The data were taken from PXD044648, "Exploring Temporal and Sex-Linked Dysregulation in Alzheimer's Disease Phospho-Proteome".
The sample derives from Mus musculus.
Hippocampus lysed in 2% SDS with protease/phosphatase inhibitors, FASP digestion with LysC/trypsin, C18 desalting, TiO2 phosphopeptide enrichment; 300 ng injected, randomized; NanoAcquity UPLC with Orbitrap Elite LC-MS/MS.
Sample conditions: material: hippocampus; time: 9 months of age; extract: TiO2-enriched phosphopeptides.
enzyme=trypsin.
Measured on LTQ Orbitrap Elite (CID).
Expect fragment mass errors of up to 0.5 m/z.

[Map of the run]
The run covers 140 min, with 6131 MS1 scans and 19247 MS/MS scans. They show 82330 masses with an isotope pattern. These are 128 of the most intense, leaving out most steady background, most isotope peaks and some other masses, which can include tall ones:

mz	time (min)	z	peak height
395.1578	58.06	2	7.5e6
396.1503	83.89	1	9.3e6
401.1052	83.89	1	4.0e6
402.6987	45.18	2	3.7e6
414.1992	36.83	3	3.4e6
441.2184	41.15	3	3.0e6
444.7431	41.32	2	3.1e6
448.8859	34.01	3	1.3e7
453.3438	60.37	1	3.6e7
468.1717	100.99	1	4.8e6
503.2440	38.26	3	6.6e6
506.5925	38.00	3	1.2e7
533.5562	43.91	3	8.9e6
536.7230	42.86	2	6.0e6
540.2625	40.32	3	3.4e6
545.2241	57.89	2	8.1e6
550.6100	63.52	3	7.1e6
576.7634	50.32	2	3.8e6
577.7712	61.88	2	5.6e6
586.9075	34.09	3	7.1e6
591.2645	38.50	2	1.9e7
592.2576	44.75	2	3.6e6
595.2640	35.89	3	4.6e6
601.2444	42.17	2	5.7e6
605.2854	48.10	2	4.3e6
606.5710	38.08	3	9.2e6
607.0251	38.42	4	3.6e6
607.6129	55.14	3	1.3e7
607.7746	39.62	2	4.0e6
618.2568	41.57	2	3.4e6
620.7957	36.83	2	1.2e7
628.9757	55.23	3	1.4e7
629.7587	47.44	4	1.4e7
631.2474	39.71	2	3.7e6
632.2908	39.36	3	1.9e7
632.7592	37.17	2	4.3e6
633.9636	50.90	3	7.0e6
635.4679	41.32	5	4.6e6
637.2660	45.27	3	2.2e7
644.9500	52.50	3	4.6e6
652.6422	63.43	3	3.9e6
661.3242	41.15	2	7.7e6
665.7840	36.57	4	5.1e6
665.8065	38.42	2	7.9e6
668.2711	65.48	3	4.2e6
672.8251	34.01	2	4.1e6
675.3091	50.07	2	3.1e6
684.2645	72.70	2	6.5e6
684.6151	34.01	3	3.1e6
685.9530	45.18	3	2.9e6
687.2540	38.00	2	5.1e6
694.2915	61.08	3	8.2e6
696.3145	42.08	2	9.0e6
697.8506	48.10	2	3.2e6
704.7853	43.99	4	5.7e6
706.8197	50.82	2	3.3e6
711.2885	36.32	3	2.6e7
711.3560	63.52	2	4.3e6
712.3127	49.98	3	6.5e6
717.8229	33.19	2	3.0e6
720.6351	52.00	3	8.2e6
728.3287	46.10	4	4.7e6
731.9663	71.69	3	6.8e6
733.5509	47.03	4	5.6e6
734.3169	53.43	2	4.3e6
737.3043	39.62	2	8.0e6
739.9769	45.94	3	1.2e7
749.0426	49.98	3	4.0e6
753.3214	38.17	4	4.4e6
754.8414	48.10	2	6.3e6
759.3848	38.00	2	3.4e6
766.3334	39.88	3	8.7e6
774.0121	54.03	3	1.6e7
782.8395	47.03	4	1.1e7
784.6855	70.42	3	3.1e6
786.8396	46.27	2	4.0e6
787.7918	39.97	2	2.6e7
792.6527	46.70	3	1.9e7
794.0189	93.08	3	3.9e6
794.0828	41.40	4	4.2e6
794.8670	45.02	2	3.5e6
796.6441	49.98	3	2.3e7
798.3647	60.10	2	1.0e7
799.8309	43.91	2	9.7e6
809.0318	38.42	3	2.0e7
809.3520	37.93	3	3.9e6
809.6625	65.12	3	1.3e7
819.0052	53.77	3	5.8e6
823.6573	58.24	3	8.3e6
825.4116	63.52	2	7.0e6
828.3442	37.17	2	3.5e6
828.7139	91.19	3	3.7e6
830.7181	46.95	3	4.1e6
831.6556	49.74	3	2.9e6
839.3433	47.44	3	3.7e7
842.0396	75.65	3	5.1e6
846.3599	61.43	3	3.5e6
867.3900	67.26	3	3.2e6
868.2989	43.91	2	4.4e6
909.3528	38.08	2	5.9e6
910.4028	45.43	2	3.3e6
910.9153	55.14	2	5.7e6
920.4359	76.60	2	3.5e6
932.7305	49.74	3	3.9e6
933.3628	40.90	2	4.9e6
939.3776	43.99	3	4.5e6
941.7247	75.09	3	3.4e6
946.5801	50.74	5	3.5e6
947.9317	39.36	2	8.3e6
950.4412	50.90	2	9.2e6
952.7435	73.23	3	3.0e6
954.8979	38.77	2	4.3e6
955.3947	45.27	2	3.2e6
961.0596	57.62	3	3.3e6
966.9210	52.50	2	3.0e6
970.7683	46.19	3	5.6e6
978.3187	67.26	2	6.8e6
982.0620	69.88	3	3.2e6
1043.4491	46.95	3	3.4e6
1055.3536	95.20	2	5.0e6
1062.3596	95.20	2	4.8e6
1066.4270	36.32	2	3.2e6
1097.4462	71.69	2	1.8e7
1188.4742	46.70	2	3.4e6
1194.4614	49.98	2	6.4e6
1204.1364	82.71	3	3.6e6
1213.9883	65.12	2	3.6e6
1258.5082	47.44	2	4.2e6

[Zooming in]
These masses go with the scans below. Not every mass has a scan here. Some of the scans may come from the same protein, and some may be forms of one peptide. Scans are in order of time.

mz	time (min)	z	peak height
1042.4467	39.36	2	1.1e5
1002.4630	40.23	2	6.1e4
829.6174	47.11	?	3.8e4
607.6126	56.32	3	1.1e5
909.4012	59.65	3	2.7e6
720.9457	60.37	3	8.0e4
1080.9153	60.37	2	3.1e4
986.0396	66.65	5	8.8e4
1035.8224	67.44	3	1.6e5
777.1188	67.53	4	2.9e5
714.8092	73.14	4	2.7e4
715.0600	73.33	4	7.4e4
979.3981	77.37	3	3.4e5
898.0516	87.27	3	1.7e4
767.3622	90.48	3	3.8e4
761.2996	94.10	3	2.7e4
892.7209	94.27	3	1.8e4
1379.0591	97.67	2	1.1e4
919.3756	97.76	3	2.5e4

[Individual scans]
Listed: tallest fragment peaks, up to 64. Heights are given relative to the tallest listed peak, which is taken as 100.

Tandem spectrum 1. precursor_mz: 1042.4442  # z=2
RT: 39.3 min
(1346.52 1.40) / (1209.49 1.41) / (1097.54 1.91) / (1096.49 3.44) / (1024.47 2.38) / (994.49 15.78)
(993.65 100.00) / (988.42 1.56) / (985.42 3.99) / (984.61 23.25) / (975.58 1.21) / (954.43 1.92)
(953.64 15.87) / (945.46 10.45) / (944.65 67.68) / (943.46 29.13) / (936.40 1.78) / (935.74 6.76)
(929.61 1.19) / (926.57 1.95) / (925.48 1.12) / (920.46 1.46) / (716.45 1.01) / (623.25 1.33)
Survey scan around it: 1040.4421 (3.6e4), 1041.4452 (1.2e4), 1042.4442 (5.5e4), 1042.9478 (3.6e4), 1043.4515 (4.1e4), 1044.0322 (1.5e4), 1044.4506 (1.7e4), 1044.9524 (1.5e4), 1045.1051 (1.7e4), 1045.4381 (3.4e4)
Match: SKEEQELHDIHS[+79.9663]TRS[+79.9663]K
Match confidence: 40%
Runners-up: SKEEQELHDIHS[+79.9663]T[+79.9663]RSK - 25%; SKEEQELHDIHST[+79.9663]RS[+79.9663]K - 20%
Too few site-determining ions to place the modification firmly.
Peak identities under the best match:
m/z 993.65: precursor-98^2
m/z 1096.49: b9
m/z 1097.54: b9 iso1

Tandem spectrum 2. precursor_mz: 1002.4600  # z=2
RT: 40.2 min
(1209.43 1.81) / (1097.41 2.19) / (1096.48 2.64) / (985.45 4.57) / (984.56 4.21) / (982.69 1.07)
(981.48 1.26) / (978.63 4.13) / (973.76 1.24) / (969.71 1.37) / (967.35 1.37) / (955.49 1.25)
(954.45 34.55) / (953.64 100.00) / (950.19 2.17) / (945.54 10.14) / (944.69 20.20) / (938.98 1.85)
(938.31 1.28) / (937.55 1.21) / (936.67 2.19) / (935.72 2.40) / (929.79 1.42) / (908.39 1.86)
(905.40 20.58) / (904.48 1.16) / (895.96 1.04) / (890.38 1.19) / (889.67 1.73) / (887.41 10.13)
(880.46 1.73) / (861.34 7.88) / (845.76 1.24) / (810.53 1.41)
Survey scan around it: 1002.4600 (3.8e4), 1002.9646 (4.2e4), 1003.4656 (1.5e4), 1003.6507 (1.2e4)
Match: SKEEQELHDIHS[+79.9663]TRSK
Match confidence: 50%
Runners-up: SKEEQELHDIHST[+79.9663]RSK - 20%; SKEEQELHDIHSTRS[+79.9663]K - 15%
Too few site-determining ions to place the modification firmly.
Peak identities under the best match:
m/z 953.64: precursor-98^2
m/z 1096.48: b9
m/z 1097.41: b9 iso1

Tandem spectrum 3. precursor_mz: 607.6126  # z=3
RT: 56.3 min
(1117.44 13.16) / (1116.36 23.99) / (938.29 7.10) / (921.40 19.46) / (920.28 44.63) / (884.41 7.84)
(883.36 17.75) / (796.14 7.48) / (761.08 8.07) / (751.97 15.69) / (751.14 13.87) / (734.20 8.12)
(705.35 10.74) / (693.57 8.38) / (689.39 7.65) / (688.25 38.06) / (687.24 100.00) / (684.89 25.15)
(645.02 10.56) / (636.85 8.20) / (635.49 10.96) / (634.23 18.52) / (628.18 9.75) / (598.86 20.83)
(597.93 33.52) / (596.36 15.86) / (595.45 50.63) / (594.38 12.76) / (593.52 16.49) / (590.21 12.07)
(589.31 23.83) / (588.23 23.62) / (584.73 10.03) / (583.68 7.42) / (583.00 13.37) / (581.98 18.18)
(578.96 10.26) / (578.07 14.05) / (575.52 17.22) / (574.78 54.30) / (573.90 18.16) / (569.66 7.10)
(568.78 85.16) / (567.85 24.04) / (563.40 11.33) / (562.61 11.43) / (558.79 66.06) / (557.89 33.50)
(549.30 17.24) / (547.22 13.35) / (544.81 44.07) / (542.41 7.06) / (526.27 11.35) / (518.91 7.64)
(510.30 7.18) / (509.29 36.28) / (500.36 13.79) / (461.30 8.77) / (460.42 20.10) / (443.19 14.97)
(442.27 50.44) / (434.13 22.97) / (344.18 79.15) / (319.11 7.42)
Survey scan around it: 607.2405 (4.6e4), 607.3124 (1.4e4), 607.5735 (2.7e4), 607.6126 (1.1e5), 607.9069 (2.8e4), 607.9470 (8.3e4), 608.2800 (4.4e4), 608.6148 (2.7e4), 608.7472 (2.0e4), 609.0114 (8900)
Match: ETS[+79.9663]PTRGEPVPAWEGK
Match confidence: 80%
Runners-up: ET[+79.9663]SPTRGEPVPAWEGK - 5%; something unlisted - 15%
Too few site-determining ions to place the modification firmly.
Peak identities under the best match:
m/z 344.18: y6^2
m/z 442.27: y8^2
m/z 509.29: b9-18^2
m/z 518.91: b10-98^2
m/z 558.79: b10-18^2 or y15-18^3
m/z 567.85: b10^2
m/z 574.78: precursor-98^3
m/z 687.24: y6
m/z 688.25: y6 iso1
m/z 734.20: b6-18
m/z 796.14: y14^2
m/z 883.36: y8
m/z 884.41: y8 iso1
m/z 938.29: b8

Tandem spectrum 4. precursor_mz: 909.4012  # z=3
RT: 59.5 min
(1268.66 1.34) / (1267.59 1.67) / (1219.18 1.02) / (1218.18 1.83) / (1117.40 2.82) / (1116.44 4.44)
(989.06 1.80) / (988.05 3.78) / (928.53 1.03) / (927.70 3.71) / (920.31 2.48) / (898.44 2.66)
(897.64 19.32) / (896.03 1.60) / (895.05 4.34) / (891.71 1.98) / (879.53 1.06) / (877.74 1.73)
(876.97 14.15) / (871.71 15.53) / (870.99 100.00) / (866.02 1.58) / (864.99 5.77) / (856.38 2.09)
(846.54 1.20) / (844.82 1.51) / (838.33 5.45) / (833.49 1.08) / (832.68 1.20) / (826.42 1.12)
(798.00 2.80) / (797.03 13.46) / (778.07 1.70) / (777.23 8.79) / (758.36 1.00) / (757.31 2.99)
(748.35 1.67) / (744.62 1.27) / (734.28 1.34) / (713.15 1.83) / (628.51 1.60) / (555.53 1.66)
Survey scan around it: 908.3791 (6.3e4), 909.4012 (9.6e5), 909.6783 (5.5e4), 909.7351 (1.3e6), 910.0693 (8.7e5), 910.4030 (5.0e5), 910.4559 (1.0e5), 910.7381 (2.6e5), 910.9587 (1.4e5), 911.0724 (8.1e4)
Match: ETS[+79.9663]PTRGEPVPAWEGKS[+79.9663]PEQEVR
Match confidence: 80%
Runners-up: ET[+79.9663]SPTRGEPVPAWEGKS[+79.9663]PEQEVR - 15%
Too few site-determining ions to place the modification firmly.
Peak identities under the best match:
m/z 757.31: y6
m/z 758.36: y6 iso1
m/z 777.23: y20^3
m/z 797.03: y13^2
m/z 876.97: precursor-98^3
m/z 895.05: y15^2
m/z 920.31: b8-18
m/z 988.05: y17^2

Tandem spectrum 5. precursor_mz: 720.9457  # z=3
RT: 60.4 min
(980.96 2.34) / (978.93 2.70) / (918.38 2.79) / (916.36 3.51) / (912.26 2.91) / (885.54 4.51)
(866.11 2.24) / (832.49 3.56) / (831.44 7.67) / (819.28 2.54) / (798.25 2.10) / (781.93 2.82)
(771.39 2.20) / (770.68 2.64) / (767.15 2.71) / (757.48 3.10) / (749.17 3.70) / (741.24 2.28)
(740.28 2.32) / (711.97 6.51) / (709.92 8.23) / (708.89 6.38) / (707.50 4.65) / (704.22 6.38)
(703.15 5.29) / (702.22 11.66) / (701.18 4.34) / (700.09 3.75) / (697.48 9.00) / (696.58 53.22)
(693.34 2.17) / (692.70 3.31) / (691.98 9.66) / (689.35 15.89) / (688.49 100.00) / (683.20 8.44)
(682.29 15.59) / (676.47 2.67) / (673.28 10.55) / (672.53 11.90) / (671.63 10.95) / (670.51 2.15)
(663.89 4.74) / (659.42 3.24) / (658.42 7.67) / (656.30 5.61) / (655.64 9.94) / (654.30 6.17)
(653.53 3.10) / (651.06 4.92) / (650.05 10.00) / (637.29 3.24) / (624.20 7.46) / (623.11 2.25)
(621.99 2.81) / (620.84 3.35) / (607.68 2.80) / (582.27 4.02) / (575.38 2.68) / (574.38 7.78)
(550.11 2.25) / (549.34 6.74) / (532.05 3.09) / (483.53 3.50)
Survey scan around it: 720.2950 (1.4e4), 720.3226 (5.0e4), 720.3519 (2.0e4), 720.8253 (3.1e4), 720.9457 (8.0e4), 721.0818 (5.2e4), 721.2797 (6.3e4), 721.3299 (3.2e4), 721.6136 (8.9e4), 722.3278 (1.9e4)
Match: GFKS[+79.9663]PPC[+57.0215]EDFS[+79.9663]VTGESEK
Match confidence: 85%
Runners-up: GFKS[+79.9663]PPC[+57.0215]EDFSVT[+79.9663]GESEK - 5%; GFKS[+79.9663]PPC[+57.0215]EDFSVTGES[+79.9663]EK - 5%
Too few site-determining ions to place the modification firmly.
Peak identities under the best match:
m/z 549.34: y5
m/z 574.38: b10-98^2
m/z 650.05: y6
m/z 651.06: y6 iso1
m/z 688.49: precursor-98^3
m/z 702.22: y17^3
m/z 916.36: y8

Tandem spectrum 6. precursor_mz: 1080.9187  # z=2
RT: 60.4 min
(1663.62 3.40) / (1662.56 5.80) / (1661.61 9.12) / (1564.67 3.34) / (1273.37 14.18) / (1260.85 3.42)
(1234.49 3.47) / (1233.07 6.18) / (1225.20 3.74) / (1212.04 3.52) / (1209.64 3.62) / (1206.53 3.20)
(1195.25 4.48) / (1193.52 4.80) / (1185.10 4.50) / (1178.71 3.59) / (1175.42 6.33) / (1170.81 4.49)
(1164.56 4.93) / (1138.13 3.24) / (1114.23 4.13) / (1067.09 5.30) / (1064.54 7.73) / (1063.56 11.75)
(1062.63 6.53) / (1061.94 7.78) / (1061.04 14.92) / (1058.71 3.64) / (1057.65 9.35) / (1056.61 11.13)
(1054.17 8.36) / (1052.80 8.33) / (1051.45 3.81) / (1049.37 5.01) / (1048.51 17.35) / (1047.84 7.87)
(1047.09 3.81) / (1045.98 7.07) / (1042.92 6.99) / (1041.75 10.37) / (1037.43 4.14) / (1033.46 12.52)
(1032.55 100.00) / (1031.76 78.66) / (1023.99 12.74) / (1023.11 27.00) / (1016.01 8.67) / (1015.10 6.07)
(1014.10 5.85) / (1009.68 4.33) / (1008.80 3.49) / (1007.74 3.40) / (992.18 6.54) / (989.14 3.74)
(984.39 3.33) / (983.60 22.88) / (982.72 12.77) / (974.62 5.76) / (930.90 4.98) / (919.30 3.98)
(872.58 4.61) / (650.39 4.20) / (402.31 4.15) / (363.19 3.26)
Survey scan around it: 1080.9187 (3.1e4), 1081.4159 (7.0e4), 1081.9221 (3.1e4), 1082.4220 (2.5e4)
Match: GFKS[+79.9663]PPC[+57.0215]EDFS[+79.9663]VTGESEK
Match confidence: 60%
Runners-up: GFKS[+79.9663]PPC[+57.0215]EDFSVT[+79.9663]GESEK - 25%; GFKS[+79.9663]PPC[+57.0215]EDFSVTGES[+79.9663]EK - 10%
Too few site-determining ions to place the modification firmly.
Peak identities under the best match:
m/z 363.19: y3
m/z 402.31: b4-98
m/z 650.39: y6
m/z 983.60: b8
m/z 1031.76: precursor-98^2
m/z 1052.80: y17^2
m/z 1063.56: y9
m/z 1064.54: y9 iso1
m/z 1178.71: y10
m/z 1209.64: y11-98
m/z 1564.67: y13
m/z 1661.61: y14
m/z 1662.56: y14 iso1

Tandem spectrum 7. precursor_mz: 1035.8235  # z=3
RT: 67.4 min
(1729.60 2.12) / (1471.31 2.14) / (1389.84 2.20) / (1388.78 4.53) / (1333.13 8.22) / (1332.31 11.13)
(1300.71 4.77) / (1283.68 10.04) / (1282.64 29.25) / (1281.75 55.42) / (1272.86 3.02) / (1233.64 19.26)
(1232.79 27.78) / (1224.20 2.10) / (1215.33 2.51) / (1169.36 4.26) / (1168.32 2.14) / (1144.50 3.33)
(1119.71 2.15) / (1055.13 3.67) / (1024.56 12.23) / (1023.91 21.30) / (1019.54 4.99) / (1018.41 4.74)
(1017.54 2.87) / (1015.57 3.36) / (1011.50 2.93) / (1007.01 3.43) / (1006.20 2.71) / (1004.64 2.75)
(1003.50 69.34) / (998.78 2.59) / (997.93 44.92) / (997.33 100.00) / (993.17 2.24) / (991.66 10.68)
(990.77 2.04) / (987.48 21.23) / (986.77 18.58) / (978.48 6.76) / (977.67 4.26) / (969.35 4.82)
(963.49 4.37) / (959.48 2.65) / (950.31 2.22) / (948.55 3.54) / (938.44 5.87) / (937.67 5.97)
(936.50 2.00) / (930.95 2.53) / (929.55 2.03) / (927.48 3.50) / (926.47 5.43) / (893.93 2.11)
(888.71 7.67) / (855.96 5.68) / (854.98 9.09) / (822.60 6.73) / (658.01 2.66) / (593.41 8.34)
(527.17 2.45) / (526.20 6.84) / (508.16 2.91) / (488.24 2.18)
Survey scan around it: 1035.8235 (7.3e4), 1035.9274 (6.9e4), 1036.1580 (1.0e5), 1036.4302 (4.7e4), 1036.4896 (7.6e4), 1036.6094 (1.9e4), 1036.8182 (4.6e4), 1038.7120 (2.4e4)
Match: EAELTPENIAAAREES[+79.9663]EPEVKEDVIEK
Match confidence: 90%
Peak identities:
m/z 488.24: y4
m/z 526.20: b5-18
m/z 527.17: b5-18 iso1
m/z 593.41: y10^2
m/z 658.01: y11^2
m/z 854.98: y22^3
m/z 948.55: y15^2
m/z 959.48: y8
m/z 987.48: b26^3 or y26-17^3
m/z 997.33: b9
m/z 1003.50: precursor-98^3
m/z 1006.20: y18-98^2
m/z 1019.54: y17^2
m/z 1055.13: y18^2
m/z 1119.71: y20-98^2
m/z 1232.79: y22-98^2 or y21^2
m/z 1281.75: y22^2
m/z 1332.31: y23^2
m/z 1388.78: y24^2

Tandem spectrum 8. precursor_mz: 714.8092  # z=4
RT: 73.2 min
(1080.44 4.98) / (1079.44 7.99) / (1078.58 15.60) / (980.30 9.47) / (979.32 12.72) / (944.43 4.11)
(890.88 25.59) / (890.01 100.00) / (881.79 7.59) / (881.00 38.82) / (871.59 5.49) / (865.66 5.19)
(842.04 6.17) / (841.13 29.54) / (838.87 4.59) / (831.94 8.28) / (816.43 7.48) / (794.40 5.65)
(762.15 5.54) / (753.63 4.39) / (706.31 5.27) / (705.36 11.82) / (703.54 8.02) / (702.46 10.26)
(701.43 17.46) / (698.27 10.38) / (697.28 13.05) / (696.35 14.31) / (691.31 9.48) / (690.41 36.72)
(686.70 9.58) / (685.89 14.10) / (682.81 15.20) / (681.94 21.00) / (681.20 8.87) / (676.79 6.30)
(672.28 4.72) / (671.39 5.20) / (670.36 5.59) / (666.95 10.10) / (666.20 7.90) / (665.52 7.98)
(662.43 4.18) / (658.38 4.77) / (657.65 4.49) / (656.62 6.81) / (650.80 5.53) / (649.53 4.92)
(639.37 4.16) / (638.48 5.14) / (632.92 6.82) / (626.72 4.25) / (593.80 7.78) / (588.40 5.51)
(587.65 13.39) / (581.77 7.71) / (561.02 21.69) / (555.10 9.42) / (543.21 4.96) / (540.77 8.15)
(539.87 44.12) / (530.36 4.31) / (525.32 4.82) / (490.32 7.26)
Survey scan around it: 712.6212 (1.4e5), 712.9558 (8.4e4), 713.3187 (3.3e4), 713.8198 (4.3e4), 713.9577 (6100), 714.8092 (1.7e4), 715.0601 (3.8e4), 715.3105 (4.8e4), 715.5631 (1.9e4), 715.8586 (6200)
Match: TEATQGLDYVPSAGTIS[+79.9663]PTSS[+79.9663]LEEDK
Match confidence: 40%
Runners-up: TEATQGLDYVPSAGTIS[+79.9663]PTS[+79.9663]SLEEDK - 25%; TEATQGLDYVPSAGTIS[+79.9663]PT[+79.9663]SSLEEDK - 10%; something unlisted - 25%
Too few site-determining ions to place the modification firmly.
Peak identities under the best match:
m/z 539.87: b10^2
m/z 690.41: precursor-98^4
m/z 701.43: b7
m/z 816.43: b8
m/z 841.13: y16-98^2 or y15^2
m/z 881.00: y16-18^2
m/z 890.01: y16^2
m/z 979.32: b9
m/z 1078.58: b10 or y19^2

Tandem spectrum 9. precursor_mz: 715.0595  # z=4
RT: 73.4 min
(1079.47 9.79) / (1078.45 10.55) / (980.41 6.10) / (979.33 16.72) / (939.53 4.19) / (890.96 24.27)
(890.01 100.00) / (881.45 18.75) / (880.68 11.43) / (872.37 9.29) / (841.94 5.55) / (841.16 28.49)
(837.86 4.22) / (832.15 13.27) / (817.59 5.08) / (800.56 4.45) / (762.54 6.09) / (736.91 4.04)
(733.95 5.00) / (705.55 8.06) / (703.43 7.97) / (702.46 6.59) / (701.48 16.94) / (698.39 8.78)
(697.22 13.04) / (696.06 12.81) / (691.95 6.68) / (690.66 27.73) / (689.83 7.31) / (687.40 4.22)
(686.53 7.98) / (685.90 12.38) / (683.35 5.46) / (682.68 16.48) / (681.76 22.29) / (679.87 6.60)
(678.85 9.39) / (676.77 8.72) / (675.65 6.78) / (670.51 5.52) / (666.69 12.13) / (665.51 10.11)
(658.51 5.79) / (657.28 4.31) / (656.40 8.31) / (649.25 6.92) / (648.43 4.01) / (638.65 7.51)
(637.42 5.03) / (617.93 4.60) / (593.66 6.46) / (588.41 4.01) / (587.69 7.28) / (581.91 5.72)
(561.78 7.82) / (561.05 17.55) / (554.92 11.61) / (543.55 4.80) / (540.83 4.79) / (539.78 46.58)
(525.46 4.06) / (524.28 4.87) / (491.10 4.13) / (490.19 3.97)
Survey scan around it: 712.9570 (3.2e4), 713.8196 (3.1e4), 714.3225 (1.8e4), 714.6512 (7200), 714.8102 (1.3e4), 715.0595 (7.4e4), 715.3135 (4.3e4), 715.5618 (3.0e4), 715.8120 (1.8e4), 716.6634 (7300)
Match: TEATQGLDYVPSAGTIS[+79.9663]PTSS[+79.9663]LEEDK picked at isotope +1
Match confidence: 30%
Runners-up: TEATQGLDYVPSAGTIS[+79.9663]PTS[+79.9663]SLEEDK picked at isotope +1 - 10%; TEATQGLDYVPSAGT[+79.9663]ISPTSS[+79.9663]LEEDK picked at isotope +1 - 10%; TEATQGLDYVPSAGT[+79.9663]IS[+79.9663]PTSSLEEDK picked at isotope +1 - 5%; something unlisted - 45%
Too few site-determining ions to place the modification firmly.
Peak identities under the best match:
m/z 539.78: b10^2
m/z 690.66: precursor-98^4
m/z 696.06: b14^2
m/z 701.48: b7
m/z 841.16: y15^2 or y16-98^2
m/z 890.01: y16^2
m/z 939.53: y17^2
m/z 979.33: b9
m/z 980.41: b9 iso1
m/z 1078.45: b10 or y19^2

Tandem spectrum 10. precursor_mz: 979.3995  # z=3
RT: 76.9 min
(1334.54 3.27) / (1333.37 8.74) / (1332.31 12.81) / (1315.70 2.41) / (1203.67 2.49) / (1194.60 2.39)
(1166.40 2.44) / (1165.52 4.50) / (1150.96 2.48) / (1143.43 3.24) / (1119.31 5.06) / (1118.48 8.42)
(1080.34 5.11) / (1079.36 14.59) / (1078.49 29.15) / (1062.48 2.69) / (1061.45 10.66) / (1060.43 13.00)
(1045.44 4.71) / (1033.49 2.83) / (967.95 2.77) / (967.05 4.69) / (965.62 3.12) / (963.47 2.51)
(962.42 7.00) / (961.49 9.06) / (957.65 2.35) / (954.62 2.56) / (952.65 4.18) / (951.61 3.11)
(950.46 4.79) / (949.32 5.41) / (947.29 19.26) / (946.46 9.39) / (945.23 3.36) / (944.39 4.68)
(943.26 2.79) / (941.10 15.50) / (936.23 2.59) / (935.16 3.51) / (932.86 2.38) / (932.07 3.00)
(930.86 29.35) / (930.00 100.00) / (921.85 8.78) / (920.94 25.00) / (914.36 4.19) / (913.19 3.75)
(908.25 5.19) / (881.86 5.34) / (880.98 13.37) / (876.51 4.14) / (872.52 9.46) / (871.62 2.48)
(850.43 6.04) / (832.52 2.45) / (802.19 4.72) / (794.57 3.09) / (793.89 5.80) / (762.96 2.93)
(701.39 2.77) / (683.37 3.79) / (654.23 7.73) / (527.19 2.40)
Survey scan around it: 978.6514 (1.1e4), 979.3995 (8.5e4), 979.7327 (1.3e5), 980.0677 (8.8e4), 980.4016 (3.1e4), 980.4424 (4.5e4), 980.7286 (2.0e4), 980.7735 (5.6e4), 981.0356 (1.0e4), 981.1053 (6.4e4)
Match: TEATQGLDYVPSAGTIS[+79.9663]PTS[+79.9663]S[+79.9663]LEEDK
Match confidence: 50%
Runners-up: TEATQGLDYVPSAGTIS[+79.9663]PT[+79.9663]SS[+79.9663]LEEDK - 10%; TEATQGLDYVPSAGTIS[+79.9663]PT[+79.9663]S[+79.9663]SLEEDK - 10%; TEATQGLDYVPSAGT[+79.9663]ISPTS[+79.9663]S[+79.9663]LEEDK - 5%; something unlisted - 25%
Too few site-determining ions to place the modification firmly.
Peak identities under the best match:
m/z 701.39: b7
m/z 802.19: y13^2
m/z 872.52: y15-18^2
m/z 880.98: y16-98^2 or y15^2
m/z 920.94: y16-18^2
m/z 930.00: y16^2
m/z 961.49: b9-18
m/z 1078.49: b10
m/z 1079.36: b10 iso1
m/z 1118.48: y19^2
m/z 1332.31: y10
m/z 1333.37: y10 iso1

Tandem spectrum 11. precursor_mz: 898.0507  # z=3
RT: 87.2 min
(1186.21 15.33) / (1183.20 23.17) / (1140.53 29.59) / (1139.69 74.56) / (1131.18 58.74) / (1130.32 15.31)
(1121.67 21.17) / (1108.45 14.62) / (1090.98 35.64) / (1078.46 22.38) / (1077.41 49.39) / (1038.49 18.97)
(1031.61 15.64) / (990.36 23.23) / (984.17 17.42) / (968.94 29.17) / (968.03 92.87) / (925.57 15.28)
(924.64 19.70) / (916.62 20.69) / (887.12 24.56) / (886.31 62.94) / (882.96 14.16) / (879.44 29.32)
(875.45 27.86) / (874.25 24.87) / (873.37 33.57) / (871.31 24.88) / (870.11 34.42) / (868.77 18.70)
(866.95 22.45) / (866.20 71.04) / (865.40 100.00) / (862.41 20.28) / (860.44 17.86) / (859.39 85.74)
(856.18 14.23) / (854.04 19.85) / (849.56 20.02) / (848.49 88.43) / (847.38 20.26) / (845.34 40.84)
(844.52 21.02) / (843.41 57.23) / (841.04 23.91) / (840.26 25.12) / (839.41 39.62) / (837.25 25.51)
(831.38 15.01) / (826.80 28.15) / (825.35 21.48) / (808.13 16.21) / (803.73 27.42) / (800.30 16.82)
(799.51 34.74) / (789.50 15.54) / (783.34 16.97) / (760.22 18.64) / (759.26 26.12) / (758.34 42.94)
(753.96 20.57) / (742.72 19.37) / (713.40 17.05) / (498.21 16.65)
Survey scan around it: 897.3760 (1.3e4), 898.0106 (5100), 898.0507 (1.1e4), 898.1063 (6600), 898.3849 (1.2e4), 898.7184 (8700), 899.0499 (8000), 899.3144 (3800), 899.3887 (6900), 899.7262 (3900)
Match: DLWPM[+15.9949]VSPEDTQSLSFSEES[+79.9663]PSK
Match confidence: 80%
Runners-up: DLWPM[+15.9949]VSPEDTQSLSFSEESPS[+79.9663]K - 15%
Too few site-determining ions to place the modification firmly.
Peak identities under the best match:
m/z 498.21: y4
m/z 753.96: y13^2
m/z 758.34: b6
m/z 759.26: b6 iso1
m/z 799.51: b14-18^2
m/z 843.41: y7
m/z 844.52: y7 iso1
m/z 845.34: b7
m/z 865.40: precursor-98^3
m/z 924.64: y16^2
m/z 968.03: y17^2
m/z 990.36: y8
m/z 1077.41: y9
m/z 1078.46: y9 iso1
m/z 1090.98: y19^2
m/z 1139.69: y20^2

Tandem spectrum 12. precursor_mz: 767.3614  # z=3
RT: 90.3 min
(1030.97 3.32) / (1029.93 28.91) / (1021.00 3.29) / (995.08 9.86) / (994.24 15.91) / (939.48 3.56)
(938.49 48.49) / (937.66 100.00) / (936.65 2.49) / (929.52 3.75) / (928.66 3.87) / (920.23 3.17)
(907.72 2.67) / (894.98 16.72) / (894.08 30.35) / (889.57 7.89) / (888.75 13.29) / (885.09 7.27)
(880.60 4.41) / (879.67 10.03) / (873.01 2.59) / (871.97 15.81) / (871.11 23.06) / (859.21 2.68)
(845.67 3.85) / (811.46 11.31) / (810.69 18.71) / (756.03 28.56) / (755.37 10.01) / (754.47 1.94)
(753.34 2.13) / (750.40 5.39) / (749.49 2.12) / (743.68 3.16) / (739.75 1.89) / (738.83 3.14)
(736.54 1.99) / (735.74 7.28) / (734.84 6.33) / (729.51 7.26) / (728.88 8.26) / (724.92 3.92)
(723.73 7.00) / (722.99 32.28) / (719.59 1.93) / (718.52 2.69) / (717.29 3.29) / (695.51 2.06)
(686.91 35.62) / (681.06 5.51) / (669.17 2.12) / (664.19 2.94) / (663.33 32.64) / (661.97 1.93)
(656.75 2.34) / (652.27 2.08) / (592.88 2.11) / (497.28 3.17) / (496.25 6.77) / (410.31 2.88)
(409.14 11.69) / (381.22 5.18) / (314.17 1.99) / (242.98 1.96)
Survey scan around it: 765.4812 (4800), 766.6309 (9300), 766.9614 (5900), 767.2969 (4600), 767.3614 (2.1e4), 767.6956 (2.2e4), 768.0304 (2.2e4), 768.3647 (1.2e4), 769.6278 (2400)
Match: ELALSS[+79.9663]PEDLTQDFEELKR
Match confidence: 85%
Runners-up: something unlisted - 15%
Peak identities:
m/z 314.17: b3
m/z 409.14: b4-18
m/z 410.31: b4-18 iso1
m/z 496.25: b5-18
m/z 663.33: y16^3 or b6-18
m/z 686.91: y17^3
m/z 810.69: y13^2
m/z 888.75: y15-98^2
m/z 894.08: y14^2 or b16-98^2
m/z 936.65: y7
m/z 937.66: y15^2
m/z 994.24: y16^2
m/z 1029.93: y17^2

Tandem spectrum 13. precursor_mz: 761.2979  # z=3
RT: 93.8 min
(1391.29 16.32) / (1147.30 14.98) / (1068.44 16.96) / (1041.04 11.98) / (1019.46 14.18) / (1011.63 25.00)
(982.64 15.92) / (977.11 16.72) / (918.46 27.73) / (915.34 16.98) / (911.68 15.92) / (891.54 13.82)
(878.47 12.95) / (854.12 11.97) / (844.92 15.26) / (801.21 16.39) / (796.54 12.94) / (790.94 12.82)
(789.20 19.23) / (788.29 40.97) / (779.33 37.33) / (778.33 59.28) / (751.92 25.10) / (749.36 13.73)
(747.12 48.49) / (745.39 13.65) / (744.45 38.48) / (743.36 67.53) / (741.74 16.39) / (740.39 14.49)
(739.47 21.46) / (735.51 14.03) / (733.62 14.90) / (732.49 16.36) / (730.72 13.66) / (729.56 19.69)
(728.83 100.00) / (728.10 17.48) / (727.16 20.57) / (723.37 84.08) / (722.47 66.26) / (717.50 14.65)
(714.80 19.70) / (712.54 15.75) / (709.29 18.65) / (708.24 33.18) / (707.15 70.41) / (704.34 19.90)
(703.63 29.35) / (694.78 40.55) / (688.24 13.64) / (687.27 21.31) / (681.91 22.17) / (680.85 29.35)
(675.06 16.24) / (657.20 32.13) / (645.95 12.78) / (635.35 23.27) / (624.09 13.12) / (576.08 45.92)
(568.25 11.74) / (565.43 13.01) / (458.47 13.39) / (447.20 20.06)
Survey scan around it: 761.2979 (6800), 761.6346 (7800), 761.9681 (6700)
Match: S[+79.9663]PESLSS[+79.9663]PAMEDLAMEWGGK
Match confidence: 55%
Runners-up: SPES[+79.9663]LSS[+79.9663]PAMEDLAMEWGGK - 20%; SPESLS[+79.9663]S[+79.9663]PAMEDLAMEWGGK - 10%; S[+79.9663]PESLS[+79.9663]SPAMEDLAMEWGGK - 5%
Too few site-determining ions to place the modification firmly.
Peak identities under the best match:
m/z 447.20: y4
m/z 568.25: y10^2
m/z 576.08: y5
m/z 687.27: b12-18^2
m/z 703.63: b13-98^2
m/z 707.15: y6
m/z 708.24: y6 iso1
m/z 728.83: precursor-98^3
m/z 739.47: b14-98^2
m/z 778.33: y7
m/z 779.33: y7 iso1
m/z 788.29: b14^2
m/z 801.21: y14^2
m/z 844.92: y15^2 or b15-18^2
m/z 918.46: b16^2
m/z 1019.46: b19-98^2
m/z 1068.44: b19^2
m/z 1147.30: b10
m/z 1391.29: b12

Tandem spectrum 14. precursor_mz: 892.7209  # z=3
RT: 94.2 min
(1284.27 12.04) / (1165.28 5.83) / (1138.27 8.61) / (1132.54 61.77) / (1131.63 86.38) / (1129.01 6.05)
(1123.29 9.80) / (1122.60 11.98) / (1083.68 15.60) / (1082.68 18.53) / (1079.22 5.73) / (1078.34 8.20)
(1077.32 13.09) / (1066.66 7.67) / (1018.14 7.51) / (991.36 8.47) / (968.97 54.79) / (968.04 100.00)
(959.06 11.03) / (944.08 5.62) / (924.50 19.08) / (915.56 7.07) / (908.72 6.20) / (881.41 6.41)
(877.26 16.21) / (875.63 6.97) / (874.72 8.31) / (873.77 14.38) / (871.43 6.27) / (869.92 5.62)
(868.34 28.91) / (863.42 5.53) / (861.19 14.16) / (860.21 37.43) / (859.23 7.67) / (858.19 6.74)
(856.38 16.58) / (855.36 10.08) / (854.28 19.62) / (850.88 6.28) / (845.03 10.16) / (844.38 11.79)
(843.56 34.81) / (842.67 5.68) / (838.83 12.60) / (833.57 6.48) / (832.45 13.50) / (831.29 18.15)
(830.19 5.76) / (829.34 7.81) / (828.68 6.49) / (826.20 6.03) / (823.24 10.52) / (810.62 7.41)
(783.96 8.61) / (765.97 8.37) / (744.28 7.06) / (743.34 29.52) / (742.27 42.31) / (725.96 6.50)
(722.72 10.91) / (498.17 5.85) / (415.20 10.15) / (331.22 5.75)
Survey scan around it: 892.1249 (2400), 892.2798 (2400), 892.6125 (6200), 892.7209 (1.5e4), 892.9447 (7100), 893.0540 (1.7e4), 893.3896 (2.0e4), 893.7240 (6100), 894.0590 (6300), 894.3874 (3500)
Match: DLWPMVSPEDTQSLSFSEES[+79.9663]PSK
Match confidence: 75%
Runners-up: DLWPMVSPEDTQSLSFS[+79.9663]EESPSK - 10%; something unlisted - 15%
Too few site-determining ions to place the modification firmly.
Peak identities under the best match:
m/z 331.22: y3
m/z 415.20: b3
m/z 498.17: y4
m/z 742.27: b6
m/z 826.20: y7-17
m/z 829.34: b7
m/z 843.56: b15^2 or y7
m/z 860.21: precursor-98^3
m/z 924.50: y16^2
m/z 959.06: y17-18^2
m/z 968.04: y17^2
m/z 1077.32: y9
m/z 1078.34: y9 iso1
m/z 1082.68: y20-98^2 or y19^2
m/z 1122.60: y20-18^2
m/z 1131.63: y20^2

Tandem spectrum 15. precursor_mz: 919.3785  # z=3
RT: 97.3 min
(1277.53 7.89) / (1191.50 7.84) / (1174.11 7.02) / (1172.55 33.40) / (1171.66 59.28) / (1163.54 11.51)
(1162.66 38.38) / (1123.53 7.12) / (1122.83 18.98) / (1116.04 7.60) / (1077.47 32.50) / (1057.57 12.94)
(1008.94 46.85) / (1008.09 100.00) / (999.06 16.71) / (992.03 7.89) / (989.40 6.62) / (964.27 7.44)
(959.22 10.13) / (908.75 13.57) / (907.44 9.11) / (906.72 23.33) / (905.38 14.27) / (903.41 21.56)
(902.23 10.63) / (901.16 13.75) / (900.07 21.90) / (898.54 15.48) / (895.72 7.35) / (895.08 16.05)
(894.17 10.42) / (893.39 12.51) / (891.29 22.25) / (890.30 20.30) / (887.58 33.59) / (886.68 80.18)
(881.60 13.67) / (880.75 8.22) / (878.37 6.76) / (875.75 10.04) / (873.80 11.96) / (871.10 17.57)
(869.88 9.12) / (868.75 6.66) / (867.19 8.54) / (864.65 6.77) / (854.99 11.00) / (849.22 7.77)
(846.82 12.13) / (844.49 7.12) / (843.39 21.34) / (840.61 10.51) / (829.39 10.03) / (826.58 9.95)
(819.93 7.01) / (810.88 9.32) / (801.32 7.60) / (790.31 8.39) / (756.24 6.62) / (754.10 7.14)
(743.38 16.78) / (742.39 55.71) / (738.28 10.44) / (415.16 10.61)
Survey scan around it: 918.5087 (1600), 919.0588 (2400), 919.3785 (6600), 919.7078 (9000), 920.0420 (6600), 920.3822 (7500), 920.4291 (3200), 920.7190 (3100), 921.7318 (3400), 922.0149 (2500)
Match: DLWPMVS[+79.9663]PEDTQSLSFSEES[+79.9663]PSK
Match confidence: 30%
Runners-up: DLWPMVSPEDTQS[+79.9663]LSFSEES[+79.9663]PSK - 30%; DLWPMVSPEDT[+79.9663]QSLSFSEES[+79.9663]PSK - 15%; something unlisted - 25%
Too few site-determining ions to place the modification firmly.
Peak identities under the best match:
m/z 415.16: b3
m/z 738.28: y6-18
m/z 742.39: b6
m/z 743.38: b6 iso1
m/z 754.10: y13^2
m/z 756.24: y6
m/z 840.61: b14^2
m/z 843.39: y7
m/z 844.49: y7 iso1
m/z 886.68: precursor-98^3
m/z 891.29: b7-18
m/z 908.75: b16-98^2
m/z 959.22: y17-98^2
m/z 992.03: b17-18^2
m/z 999.06: y17-18^2
m/z 1008.09: y17^2
m/z 1057.57: y18^2
m/z 1077.47: y9
m/z 1122.83: y19^2 or y20-98^2
m/z 1162.66: y20-18^2
m/z 1171.66: y20^2
m/z 1277.53: y11

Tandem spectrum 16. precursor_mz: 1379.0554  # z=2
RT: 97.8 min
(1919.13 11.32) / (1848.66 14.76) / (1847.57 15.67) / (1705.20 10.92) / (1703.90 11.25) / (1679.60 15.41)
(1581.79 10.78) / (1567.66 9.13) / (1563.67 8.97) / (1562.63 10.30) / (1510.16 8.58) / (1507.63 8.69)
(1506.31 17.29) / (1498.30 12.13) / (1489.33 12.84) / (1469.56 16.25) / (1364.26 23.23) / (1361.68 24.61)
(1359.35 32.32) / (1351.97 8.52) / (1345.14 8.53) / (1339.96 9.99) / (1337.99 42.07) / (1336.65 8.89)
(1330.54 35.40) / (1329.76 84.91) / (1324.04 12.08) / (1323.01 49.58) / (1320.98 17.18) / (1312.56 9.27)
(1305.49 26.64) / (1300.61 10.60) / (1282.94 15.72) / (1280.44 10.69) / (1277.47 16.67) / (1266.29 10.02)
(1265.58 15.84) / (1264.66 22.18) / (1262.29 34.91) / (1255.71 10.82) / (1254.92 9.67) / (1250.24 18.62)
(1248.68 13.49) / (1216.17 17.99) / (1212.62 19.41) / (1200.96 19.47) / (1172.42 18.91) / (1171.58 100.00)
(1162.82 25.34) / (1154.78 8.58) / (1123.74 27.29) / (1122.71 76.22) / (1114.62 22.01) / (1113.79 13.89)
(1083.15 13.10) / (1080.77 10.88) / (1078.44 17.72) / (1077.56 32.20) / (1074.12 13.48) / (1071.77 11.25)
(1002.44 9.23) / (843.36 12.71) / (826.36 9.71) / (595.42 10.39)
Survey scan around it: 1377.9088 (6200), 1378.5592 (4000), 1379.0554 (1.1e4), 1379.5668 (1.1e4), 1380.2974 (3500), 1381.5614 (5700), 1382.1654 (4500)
Match: DLWPMVS[+79.9663]PEDTQSLSFSEES[+79.9663]PSK picked at isotope +1
Match confidence: 65%
Runners-up: DLWPMVS[+79.9663]PEDTQSLSFSEESPS[+79.9663]K picked at isotope +1 - 10%; DLWPMVS[+79.9663]PEDTQSLSFS[+79.9663]EESPSK picked at isotope +1 - 10%
Too few site-determining ions to place the modification firmly.
Peak identities under the best match:
m/z 843.36: y7
m/z 1077.56: y9
m/z 1078.44: y9 iso1
m/z 1122.71: y19^2 or y20-98^2
m/z 1171.58: y20^2
m/z 1250.24: b10
m/z 1264.66: y21^2
m/z 1277.47: y11
m/z 1320.98: y22^2
m/z 1329.76: precursor-98^2
m/z 1506.31: y13
m/z 1581.79: b14-98
m/z 1679.60: b14
m/z 1847.57: y16
m/z 1848.66: y16 iso1

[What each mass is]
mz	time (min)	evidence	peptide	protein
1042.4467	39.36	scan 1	SKEEQELHDIHS[+79.9663]TRS[+79.9663]K (site uncertain)	Gpm6a
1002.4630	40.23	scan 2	SKEEQELHDIHS[+79.9663]TRSK (site uncertain)	Gpm6a
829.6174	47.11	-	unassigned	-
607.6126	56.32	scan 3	ETS[+79.9663]PTRGEPVPAWEGK (site uncertain)	Map1a
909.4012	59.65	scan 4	ETS[+79.9663]PTRGEPVPAWEGKS[+79.9663]PEQEVR (site uncertain)	Map1a
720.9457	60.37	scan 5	GFKS[+79.9663]PPC[+57.0215]EDFS[+79.9663]VTGESEK (site uncertain)	Map1a
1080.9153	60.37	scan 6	GFKS[+79.9663]PPC[+57.0215]EDFS[+79.9663]VTGESEK (site uncertain)	Map1a
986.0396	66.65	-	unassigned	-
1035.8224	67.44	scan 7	EAELTPENIAAAREES[+79.9663]EPEVKEDVIEK	Map1a
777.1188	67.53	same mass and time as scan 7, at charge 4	EAELTPENIAAAREES[+79.9663]EPEVKEDVIEK	Map1a
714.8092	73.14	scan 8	TEATQGLDYVPSAGTIS[+79.9663]PTSS[+79.9663]LEEDK (only a guess)	Map1a, if the peptide is right
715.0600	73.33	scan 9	TEATQGLDYVPSAGTIS[+79.9663]PTSS[+79.9663]LEEDK picked at isotope +1 (only a guess)	Map1a, if the peptide is right
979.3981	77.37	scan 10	TEATQGLDYVPSAGTIS[+79.9663]PTS[+79.9663]S[+79.9663]LEEDK (uncertain)	Map1a, if the peptide is right
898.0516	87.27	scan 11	DLWPM[+15.9949]VSPEDTQSLSFSEES[+79.9663]PSK (site uncertain)	Map1a
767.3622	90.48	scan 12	ELALSS[+79.9663]PEDLTQDFEELKR	Map1a
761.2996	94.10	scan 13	S[+79.9663]PESLSS[+79.9663]PAMEDLAMEWGGK (site uncertain)	Map1a
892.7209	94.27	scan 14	DLWPMVSPEDTQSLSFSEES[+79.9663]PSK (uncertain)	Map1a, if the peptide is right
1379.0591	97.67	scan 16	DLWPMVS[+79.9663]PEDTQSLSFSEES[+79.9663]PSK picked at isotope +1 (site uncertain)	Map1a
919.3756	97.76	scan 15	DLWPMVS[+79.9663]PEDTQSLSFSEES[+79.9663]PSK (only a guess)	Map1a, if the peptide is right

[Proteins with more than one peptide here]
- Scans 3, 4, 5, 6, 7, 11, 12, 13 and 16: 7 peptides of Microtubule-associated protein 1A (Map1a, Q9QYR6). These scans cover residues 522-540, 629-655, 905-922, 1171-1193, 1310-1329 and 1632-1654 of its 2776 residues. Scans 8, 9, 10, 14 and 15 may belong here too.